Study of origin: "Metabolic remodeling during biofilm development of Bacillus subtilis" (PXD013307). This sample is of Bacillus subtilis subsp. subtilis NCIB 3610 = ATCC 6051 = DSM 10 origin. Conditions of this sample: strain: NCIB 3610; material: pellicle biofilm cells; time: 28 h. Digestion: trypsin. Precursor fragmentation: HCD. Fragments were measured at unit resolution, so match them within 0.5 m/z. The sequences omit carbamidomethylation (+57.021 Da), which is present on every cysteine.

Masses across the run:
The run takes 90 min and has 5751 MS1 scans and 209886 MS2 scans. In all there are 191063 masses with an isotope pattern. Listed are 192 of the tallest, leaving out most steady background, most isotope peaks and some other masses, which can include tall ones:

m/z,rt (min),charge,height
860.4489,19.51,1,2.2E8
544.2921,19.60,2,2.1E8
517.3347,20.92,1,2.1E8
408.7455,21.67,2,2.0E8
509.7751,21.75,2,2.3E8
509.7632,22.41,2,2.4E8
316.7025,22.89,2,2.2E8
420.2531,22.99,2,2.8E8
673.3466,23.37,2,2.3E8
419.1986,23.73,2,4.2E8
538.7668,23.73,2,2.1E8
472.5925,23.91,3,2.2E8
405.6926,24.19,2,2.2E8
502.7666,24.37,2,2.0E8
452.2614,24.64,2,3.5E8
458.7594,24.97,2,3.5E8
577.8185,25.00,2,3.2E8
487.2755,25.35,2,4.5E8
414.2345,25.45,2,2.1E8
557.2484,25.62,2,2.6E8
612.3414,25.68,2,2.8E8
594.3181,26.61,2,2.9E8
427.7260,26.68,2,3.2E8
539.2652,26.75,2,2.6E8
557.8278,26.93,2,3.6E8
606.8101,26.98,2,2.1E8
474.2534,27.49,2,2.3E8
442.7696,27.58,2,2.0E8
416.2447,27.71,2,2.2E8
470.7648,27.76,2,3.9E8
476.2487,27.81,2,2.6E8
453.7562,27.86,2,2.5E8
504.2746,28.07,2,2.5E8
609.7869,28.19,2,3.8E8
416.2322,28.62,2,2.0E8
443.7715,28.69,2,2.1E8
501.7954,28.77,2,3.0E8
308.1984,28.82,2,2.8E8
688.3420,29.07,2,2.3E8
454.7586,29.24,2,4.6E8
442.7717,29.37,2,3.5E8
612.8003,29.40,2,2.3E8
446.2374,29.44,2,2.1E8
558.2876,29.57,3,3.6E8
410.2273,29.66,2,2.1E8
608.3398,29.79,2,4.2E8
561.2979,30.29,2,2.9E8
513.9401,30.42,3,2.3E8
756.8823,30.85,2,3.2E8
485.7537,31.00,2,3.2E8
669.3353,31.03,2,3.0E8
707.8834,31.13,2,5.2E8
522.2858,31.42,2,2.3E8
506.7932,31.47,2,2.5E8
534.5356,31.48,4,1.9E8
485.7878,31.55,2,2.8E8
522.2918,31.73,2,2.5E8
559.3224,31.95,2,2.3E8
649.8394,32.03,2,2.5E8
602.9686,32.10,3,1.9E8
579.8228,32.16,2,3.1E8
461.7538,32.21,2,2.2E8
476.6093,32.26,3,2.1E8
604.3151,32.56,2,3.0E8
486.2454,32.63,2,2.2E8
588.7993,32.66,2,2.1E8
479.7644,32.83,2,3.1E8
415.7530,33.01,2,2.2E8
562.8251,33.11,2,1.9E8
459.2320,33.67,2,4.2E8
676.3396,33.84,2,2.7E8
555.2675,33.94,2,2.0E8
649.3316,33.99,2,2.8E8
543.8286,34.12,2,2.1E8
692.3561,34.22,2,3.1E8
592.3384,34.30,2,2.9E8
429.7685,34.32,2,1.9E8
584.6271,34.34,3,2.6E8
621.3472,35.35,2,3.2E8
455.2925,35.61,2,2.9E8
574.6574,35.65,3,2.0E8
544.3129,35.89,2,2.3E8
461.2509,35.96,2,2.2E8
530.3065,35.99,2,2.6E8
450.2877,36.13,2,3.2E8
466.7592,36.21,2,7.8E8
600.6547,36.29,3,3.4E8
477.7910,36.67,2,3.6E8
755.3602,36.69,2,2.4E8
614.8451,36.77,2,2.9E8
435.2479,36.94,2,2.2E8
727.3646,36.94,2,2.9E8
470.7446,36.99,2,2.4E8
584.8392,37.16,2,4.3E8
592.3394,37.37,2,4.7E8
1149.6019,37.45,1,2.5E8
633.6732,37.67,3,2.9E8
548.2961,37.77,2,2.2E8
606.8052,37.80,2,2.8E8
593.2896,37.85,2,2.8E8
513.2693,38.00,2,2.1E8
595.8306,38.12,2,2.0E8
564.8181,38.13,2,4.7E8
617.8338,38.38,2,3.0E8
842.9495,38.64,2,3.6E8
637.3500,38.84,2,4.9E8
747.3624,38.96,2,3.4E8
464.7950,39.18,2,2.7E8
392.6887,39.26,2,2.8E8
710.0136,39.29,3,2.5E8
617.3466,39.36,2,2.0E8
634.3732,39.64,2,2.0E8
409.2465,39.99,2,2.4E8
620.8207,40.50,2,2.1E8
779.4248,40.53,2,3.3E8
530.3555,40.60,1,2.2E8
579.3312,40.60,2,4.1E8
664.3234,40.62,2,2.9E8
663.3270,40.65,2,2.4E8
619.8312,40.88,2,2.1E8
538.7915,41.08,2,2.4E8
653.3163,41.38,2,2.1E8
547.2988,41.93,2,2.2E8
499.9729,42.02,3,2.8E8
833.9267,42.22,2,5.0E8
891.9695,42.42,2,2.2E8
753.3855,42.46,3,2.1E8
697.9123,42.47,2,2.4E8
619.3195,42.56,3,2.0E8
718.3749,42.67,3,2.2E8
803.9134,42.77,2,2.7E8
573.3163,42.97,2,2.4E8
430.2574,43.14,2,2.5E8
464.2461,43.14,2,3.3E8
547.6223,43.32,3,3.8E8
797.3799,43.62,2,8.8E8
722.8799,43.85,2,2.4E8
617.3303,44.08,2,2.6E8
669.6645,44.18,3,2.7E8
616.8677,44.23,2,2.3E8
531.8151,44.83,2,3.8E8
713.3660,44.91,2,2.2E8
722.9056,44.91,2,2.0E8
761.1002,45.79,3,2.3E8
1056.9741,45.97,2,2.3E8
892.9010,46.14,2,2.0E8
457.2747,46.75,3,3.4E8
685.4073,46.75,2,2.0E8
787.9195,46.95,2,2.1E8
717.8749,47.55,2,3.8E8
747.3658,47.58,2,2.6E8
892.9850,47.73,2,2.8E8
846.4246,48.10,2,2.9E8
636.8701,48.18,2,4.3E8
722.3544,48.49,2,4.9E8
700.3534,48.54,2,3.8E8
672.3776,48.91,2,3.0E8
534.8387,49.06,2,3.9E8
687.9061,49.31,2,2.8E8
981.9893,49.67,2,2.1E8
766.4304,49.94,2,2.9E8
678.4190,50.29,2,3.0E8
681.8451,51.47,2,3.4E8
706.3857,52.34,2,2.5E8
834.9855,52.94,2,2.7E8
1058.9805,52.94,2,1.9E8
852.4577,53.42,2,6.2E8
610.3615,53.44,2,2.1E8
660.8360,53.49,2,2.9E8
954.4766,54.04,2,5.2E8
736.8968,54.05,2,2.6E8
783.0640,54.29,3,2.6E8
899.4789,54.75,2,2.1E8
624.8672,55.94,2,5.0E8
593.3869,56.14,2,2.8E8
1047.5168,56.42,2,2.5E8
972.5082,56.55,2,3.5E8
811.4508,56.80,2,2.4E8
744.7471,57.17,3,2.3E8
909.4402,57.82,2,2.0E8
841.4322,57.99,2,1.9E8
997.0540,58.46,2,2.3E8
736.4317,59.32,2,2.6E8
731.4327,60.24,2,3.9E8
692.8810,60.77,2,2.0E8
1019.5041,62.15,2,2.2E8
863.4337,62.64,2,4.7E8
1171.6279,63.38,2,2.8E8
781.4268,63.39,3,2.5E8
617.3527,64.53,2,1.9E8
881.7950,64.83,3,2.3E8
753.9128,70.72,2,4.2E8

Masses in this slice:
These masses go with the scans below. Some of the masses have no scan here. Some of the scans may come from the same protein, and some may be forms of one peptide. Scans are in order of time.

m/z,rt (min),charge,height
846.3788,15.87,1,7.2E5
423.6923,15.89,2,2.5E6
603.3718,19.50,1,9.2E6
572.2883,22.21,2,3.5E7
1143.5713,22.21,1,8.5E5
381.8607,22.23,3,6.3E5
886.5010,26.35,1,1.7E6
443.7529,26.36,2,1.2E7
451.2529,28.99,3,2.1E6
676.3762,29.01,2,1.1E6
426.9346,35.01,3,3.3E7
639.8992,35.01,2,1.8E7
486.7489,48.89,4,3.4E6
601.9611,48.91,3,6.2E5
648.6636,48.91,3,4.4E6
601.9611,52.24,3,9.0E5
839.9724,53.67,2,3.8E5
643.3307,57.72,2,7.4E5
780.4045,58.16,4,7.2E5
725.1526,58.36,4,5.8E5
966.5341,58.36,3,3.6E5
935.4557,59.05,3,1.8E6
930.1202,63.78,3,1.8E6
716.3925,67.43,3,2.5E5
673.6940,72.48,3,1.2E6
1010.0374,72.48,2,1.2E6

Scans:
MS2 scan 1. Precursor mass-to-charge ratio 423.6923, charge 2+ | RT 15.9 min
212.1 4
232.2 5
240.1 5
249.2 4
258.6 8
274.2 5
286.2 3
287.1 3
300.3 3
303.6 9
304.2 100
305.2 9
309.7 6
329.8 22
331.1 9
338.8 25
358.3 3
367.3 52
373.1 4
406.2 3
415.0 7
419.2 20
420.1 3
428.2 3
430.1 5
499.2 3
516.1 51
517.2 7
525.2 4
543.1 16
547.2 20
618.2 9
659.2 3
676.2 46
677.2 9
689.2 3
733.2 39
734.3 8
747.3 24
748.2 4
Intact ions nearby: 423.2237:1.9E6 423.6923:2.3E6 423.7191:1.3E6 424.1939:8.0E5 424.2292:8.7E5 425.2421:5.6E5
Likeliest peptide: VACPDER
Probability correct: 99%
From: 4-hydroxy-3-methylbut-2-en-1-yl diphosphate synthase (flavodoxin) (ispG, P54482)
Labelled peaks:
y2 304.2
y3 419.2
y4 516.1
y4++ 258.6
y5 676.2
y5++ 338.8
y6 747.3
b3 331.1
b4 428.2
b5 543.1
y2-H2O 286.2
y4-NH3 499.2
y5-NH3 659.2
y5-H2O++ 329.8
b5-H2O 525.2
y3 iso1 420.1
y4 iso1 517.2
y5 iso1 677.2
y6 iso1 748.2

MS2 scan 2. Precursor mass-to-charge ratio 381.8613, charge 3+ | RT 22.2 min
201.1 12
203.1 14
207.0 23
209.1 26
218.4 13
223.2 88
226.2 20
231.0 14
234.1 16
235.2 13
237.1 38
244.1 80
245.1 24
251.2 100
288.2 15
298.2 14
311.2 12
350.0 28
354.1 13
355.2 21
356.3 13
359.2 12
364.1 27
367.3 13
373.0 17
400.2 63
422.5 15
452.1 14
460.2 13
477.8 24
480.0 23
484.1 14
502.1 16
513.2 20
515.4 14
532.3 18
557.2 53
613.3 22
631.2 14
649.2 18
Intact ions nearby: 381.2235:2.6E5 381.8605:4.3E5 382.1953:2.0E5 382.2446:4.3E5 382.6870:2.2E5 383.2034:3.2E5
Likeliest peptide: HVYLEEEPK
Probability correct: 99%
From: Cell shape-determining protein Mbl (mbl, P39751)
Labelled peaks:
y2 244.1
y4 502.1
y5 631.2
b2 237.1
b3 400.2
b4 513.2
y3-H2O 355.2
a2 209.1

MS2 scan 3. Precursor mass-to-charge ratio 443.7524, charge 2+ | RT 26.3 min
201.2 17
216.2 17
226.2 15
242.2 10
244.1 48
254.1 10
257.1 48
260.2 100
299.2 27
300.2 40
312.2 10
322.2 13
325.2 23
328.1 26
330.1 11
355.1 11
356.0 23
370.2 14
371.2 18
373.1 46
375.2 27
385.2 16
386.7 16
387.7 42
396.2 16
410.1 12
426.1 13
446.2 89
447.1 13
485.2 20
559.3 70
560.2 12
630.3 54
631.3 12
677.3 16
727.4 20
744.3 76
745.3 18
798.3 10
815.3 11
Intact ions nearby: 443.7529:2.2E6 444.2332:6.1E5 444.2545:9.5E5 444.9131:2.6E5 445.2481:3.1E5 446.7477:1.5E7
Likeliest peptide: AANAIADIK
Probability correct: 99%
From: 4-hydroxy-3-methylbut-2-en-1-yl diphosphate synthase (flavodoxin) (ispG, P54482)
Labelled peaks:
y2 260.2
y3 375.2
y4 446.2
y5 559.3
y6 630.3
y7 744.3
y7++ 373.1
y8 815.3
b3 257.1
b4 328.1
y2-H2O 242.2
y7-NH3 727.4
y4 iso1 447.1
y5 iso1 560.2
y6 iso1 631.3
y7 iso1 745.3

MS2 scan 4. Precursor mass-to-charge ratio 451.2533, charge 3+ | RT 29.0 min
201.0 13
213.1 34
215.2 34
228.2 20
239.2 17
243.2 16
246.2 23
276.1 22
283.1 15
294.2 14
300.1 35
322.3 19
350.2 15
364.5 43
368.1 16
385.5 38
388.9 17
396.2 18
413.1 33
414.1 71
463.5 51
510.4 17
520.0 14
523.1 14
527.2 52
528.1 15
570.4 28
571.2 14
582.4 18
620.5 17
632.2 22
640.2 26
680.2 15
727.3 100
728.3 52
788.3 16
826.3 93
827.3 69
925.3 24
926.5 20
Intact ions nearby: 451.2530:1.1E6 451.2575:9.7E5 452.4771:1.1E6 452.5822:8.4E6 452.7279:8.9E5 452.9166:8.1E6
Likeliest peptide: LGQNIVSLNHTR
Probability correct: 99%
From: Regulatory protein RapG (rapG, O32294)
Labelled peaks:
y2 276.1
y4 527.2
y5 640.2
y6 727.3
y6++ 364.5
y6+++ 243.2
y7 826.3
y7++ 414.1
y10-H2O++ 582.4
y3 or b4 413.1
y4 iso1 528.1
y6 iso1 728.3

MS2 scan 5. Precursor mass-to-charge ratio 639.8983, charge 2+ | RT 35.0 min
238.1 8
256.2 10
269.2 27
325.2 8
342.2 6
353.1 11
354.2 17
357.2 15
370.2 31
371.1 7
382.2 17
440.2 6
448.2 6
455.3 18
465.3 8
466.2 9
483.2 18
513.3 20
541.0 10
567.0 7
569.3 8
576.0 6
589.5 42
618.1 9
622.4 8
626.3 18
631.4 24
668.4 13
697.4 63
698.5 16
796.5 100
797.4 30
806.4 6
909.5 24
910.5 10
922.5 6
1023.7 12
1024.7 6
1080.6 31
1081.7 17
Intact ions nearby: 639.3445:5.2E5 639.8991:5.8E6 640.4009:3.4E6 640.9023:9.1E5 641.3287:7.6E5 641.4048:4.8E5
Likeliest peptide: TPGNIVAIRPLK
Probability correct: 99%
From: Cell shape-determining protein Mbl (mbl, P39751)
Labelled peaks:
y3 357.2
y4 513.3
y5 626.3
y6 697.4
y7 796.5
y8 909.5
y9 1023.7
y10 1080.6
y10++ 541.0
y11++ 589.5
b3 256.2
b4 370.2
b5 483.2
b9 922.5
b11++ 567.0
b3-H2O 238.1
b4-NH3 353.1
b5-H2O 465.3
b5-NH3 466.2
a4 342.2
y8++ or a5 455.3
b4 iso1 371.1
y6 iso1 698.5
y7 iso1 797.4
y8 iso1 910.5
y9 iso1 1024.7
y10 iso1 1081.7

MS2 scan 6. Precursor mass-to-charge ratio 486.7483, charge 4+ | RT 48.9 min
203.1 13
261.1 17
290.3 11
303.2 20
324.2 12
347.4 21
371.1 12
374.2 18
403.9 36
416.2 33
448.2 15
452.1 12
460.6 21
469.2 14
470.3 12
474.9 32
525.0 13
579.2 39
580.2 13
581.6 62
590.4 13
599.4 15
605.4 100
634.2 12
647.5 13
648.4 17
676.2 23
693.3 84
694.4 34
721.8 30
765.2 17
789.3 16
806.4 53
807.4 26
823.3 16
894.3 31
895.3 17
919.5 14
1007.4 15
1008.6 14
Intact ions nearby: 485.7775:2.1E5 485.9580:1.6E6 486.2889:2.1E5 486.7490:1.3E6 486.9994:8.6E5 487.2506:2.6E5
Likeliest peptide: MAGDKFDMEILNYIKR
Probability correct: 99%
From: Cell shape-determining protein Mbl (mbl, P39751)
Labelled peaks:
y2 303.2
y3 416.2
y4 579.2
y4++ 290.3
y5 693.3
y5++ 347.4
y6 806.4
y6++ 403.9
y7 919.5
y8++ 525.0
y9++ 590.4
y11++ 721.8
y14+++ 581.6
y15+++ 605.4
b2 203.1
b7 765.2
y5-NH3 676.2
y6-NH3 789.3
y4 iso1 580.2
y5 iso1 694.4
y6 iso1 807.4

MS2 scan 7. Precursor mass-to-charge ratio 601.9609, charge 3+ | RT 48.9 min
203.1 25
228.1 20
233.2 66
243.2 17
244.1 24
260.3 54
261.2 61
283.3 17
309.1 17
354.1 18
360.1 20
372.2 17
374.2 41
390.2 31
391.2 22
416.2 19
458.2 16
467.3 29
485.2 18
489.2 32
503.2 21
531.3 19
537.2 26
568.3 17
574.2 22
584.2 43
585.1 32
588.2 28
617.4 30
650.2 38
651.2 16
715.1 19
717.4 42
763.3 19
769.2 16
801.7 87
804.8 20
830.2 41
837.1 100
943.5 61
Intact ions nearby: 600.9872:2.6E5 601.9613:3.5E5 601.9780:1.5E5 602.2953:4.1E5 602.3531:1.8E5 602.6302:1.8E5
Likeliest peptide: MAGDKFDM[+15.9949]EILNYIK
Probability correct: 99%
From: Cell shape-determining protein Mbl (mbl, P39751)
Labelled peaks:
y2 260.3
y4 537.2
y6 763.3
y13++ 801.7
y14++ 837.1
b2 203.1
b5 503.2
b5-H2O 485.2
b7-H2O++ 374.2
y2-NH3 or b5-H2O++ 243.2
y5 or b6 650.2

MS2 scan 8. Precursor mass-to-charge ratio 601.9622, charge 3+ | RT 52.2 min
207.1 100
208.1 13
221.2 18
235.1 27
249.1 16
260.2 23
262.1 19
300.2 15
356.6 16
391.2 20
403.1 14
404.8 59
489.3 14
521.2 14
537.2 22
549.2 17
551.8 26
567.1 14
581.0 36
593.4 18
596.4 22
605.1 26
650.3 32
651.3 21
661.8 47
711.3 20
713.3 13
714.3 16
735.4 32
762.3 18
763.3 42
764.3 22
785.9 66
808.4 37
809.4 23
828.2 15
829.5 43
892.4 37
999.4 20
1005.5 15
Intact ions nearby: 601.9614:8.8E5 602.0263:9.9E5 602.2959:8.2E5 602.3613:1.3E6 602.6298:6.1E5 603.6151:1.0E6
Likeliest peptide: M[+15.9949]AGDKFDMEILNYIK
Probability correct: 65%
Alternative assignments: MAGDKFDM[+15.9949]EILNYIK, 35%
From: Cell shape-determining protein Mbl (mbl, P39751)
Labelled peaks, taking the likeliest candidate:
y4 537.2
y5 650.3
y6 763.3
y7 892.4
b9++ 521.2
b14++ 829.5
y2 or b5++ 260.2
b7++ or b4 391.2
y6 iso1 764.3

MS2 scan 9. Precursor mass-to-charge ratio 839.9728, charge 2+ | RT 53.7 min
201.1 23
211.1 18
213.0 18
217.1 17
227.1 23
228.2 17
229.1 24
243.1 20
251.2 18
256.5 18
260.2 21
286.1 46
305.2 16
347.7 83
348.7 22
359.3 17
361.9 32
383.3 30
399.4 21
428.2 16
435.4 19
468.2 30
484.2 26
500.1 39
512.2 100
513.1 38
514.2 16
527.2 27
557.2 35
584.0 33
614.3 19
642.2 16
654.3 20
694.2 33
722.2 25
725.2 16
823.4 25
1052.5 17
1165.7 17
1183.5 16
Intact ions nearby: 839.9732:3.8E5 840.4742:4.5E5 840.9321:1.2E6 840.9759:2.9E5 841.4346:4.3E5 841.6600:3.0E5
Likeliest peptide: DIGIDLGTAN[+0.9840]VLIHVK
Probability correct: 90%
From: Cell shape-determining protein Mbl (mbl, P39751)
Labelled peaks:
y3 383.3
y7 823.4
y10++ 527.2
b2 229.1
b3 286.1
b4 399.4
b12 1183.5
b2-H2O 211.1
a2 201.1
y10 or b11-H2O 1052.5
y11 or b12-H2O 1165.7

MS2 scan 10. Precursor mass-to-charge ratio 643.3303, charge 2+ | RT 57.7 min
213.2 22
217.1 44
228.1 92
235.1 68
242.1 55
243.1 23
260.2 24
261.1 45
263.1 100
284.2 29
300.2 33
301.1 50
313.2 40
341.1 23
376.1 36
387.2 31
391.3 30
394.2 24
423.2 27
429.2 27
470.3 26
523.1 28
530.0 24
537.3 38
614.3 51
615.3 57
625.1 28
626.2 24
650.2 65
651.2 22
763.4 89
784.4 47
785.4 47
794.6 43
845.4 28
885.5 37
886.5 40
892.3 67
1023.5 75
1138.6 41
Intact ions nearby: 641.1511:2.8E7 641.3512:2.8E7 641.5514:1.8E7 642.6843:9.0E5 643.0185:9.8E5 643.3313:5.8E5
Against scan 7, the neutral mass is about 518.21 Da lighter. The peaks in common include that scan's y2, y4 and y6.
Likeliest peptide: FDMEILNYIK
Probability correct: 99%
From: Cell shape-determining protein Mbl (mbl, P39751)
Labelled peaks:
y2 260.2
y3 423.2
y4 537.3
y5 650.2
y6 763.4
y7 892.3
y8 1023.5
y9 1138.6
b2 263.1
b3 394.2
b4 523.1
y2-H2O 242.1
b3-H2O 376.1
b7-H2O 845.4
a2 235.1
y5 iso1 651.2

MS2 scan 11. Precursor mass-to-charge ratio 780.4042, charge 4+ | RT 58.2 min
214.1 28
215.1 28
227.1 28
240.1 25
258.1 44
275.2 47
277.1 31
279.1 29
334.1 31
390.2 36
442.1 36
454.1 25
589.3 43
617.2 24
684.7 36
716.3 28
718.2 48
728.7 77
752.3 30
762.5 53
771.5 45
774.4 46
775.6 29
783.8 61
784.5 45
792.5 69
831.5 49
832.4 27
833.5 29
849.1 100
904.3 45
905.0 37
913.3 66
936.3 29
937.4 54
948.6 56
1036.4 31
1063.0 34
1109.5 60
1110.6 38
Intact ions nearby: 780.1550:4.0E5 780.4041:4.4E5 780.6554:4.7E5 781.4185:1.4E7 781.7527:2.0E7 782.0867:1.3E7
Likeliest peptide: no confident match

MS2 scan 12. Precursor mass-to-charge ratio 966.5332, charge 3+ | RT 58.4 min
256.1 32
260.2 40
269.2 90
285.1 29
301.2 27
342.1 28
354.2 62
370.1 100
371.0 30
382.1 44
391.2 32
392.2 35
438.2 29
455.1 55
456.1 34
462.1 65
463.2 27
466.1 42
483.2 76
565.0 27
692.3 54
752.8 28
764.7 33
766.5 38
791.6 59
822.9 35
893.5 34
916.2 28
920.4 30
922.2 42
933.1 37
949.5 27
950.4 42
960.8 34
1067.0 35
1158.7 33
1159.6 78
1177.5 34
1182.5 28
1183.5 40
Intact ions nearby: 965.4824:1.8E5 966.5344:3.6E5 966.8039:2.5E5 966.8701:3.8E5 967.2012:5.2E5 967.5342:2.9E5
Compared with scan 5, this peptide measures about 1618.80 Da heavier. The peaks in common include that scan's b3, b4 and b5.
Likeliest peptide: TPGNIVAIRPLKDGVIADFEVTEAMLK
Probability correct: 99%
From: Cell shape-determining protein Mbl (mbl, P39751)
Labelled peaks:
y2 260.2
y3 391.2
y4 462.1
y6 692.3
y7 791.6
y8 920.4
y10 1182.5
y19++ 1067.0
y21++ 1158.7
y26+++ 933.1
b3 256.1
b4 370.1
b5 483.2
b16++ 822.9
b18++ 916.2
y14-H2O++ 752.8
b6-NH3 565.0
a4 342.1
b15++ or b8 766.5
precursor-H2O+++ 960.8
b4 iso1 371.0
y4 iso1 463.2

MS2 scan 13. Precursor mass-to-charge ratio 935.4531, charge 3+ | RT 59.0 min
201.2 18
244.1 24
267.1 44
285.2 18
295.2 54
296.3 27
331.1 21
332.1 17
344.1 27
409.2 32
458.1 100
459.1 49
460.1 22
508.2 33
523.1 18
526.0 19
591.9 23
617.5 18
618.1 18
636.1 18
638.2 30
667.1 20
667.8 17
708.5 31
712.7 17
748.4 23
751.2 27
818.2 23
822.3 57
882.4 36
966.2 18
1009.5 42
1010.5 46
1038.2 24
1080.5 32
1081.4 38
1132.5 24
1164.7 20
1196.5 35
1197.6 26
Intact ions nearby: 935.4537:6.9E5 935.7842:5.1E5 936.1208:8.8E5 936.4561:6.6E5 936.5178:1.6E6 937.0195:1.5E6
Likeliest peptide: VPVLVAENPMDCVAIGTGVMLDNM[+15.9949]DK
Probability correct: 90%
From: Cell shape-determining protein Mbl (mbl, P39751)
Labelled peaks:
y4 523.1
y5 638.2
y6 751.2
y7 882.4
y9 1038.2
y11 1196.5
b5 508.2
b7 708.5
b8 822.3
b10++ 526.0
b13++ 712.7
b14++ 748.4
y2-H2O 244.1
b22-H2O++ 1132.5
y3 or b4 409.2
y11 iso1 1197.6

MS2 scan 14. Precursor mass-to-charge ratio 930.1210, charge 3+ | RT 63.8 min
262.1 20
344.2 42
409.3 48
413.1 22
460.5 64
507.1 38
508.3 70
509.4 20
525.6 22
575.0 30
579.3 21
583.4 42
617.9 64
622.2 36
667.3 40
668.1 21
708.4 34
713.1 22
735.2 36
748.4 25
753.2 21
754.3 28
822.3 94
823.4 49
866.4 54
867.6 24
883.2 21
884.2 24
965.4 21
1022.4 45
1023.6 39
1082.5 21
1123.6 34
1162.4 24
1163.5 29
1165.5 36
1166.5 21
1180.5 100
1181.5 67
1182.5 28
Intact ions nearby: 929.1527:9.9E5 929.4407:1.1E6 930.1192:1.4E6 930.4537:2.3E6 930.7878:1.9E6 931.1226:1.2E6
Compared with scan 13, this peptide measures about 16.00 Da lighter. Recurring here: scan 13's b5, b7, b8, b13++ and b14++. Shifted by that mass: scan 13's y4 to 507.1, y5 to 622.2, y6 to 735.2, y7 to 866.4, y9 to 1022.4.
Likeliest peptide: VPVLVAENPMDCVAIGTGVMLDNMDK
Probability correct: 99%
From: Cell shape-determining protein Mbl (mbl, P39751)
Labelled peaks:
y2 262.1
y4 507.1
y5 622.2
y6 735.2
y7 866.4
y8 965.4
y9 1022.4
y10 1123.6
y11 1180.5
b4 409.3
b5 508.3
b6 579.3
b7 708.4
b8 822.3
b11 1165.5
b13++ 713.1
b14++ 748.4
b17++ 884.2
y11-H2O 1162.4
y11-NH3 1163.5
b5 iso1 509.4
b8 iso1 823.4
b11 iso1 1166.5
y11 iso1 1181.5

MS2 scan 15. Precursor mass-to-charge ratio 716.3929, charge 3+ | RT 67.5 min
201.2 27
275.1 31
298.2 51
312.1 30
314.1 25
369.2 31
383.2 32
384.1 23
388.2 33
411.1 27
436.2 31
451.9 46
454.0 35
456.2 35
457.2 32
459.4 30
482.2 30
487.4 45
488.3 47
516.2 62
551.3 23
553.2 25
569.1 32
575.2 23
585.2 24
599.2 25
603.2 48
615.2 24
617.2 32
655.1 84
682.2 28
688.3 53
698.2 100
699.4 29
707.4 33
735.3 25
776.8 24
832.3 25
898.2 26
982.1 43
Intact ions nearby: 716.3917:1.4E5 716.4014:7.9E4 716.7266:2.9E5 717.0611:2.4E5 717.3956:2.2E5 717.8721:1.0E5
Likeliest peptide: IAPAEIASMLNDWYLAIKK
Probability correct: 99%
From: Regulatory protein RapG (rapG, O32294)
Labelled peaks:
y2 275.1
y3 388.2
y4 459.4
y11++ 698.2
y13++ 776.8
y15++ 898.2
y15+++ 599.2
y17++ 982.1
y17+++ 655.1
b5 482.2
y6 or b8-H2O 735.3

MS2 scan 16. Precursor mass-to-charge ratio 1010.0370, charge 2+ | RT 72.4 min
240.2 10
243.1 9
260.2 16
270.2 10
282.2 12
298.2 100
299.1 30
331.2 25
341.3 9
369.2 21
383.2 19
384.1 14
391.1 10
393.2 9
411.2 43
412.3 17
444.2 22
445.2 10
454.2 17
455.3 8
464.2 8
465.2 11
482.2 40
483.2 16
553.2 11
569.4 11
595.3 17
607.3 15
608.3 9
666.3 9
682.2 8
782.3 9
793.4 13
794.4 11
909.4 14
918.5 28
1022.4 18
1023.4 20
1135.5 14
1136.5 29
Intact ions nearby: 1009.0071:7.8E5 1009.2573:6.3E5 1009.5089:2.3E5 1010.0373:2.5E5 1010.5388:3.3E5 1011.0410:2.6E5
Against scan 15, the neutral mass is about 128.10 Da lighter. Recurring here: that scan's b5. Shifted by that mass: scan 15's y3 to 260.2 (y2 here), y4 to 331.2 (y3 here).
Likeliest peptide: IAPAEIASMLNDWYLAIK
Probability correct: 99%
From: Regulatory protein RapG (rapG, O32294)
Labelled peaks:
y2 260.2
y3 331.2
y4 444.2
y5 607.3
y6 793.4
y8 1022.4
y9 1135.5
b3 282.2
b5 482.2
b6 595.3
b7 666.3
b5-H2O 464.2
a5 454.2
b5 iso1 483.2

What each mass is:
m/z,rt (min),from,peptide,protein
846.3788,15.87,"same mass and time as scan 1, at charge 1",VACPDER,ispG
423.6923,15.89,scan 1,VACPDER,ispG
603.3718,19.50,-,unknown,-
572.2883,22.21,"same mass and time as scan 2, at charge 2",HVYLEEEPK,mbl
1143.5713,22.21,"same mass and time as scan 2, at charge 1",HVYLEEEPK,mbl
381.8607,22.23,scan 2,HVYLEEEPK,mbl
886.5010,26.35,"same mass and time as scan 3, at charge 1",AANAIADIK,ispG
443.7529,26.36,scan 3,AANAIADIK,ispG
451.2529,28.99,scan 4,LGQNIVSLNHTR,rapG
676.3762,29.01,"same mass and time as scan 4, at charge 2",LGQNIVSLNHTR,rapG
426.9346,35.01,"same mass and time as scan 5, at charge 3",TPGNIVAIRPLK,mbl
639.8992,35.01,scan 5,TPGNIVAIRPLK,mbl
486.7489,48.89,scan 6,MAGDKFDMEILNYIKR,mbl
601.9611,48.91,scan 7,MAGDKFDM[+15.9949]EILNYIK,mbl
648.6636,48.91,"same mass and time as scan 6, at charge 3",MAGDKFDMEILNYIKR,mbl
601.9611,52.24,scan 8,M[+15.9949]AGDKFDMEILNYIK (site uncertain),mbl
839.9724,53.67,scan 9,DIGIDLGTAN[+0.9840]VLIHVK,mbl
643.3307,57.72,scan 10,FDMEILNYIK,mbl
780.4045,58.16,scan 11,unknown,-
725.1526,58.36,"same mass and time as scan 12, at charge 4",TPGNIVAIRPLKDGVIADFEVTEAMLK,mbl
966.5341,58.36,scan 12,TPGNIVAIRPLKDGVIADFEVTEAMLK,mbl
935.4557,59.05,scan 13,VPVLVAENPMDCVAIGTGVMLDNM[+15.9949]DK,mbl
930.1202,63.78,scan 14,VPVLVAENPMDCVAIGTGVMLDNMDK,mbl
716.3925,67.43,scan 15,IAPAEIASMLNDWYLAIKK,rapG
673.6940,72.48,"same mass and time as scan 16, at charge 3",IAPAEIASMLNDWYLAIK,rapG
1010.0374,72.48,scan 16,IAPAEIASMLNDWYLAIK,rapG

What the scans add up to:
- Scans 1 and 3: 2 peptides of 4-hydroxy-3-methylbut-2-en-1-yl diphosphate synthase (flavodoxin) (ispG, P54482). These scans cover residues 61-76 of its 377 residues.
- Scans 2, 5, 6, 7, 8, 9, 10, 12, 13 and 14: 8 peptides of Cell shape-determining protein Mbl (mbl, P39751). These scans cover residues 5-20, 55-81, 125-133, 177-192 and 301-326 of its 333 residues.
- Scans 4, 15 and 16: 3 peptides of Regulatory protein RapG (rapG, O32294). These scans cover residues 4-22 and 141-152 of its 365 residues.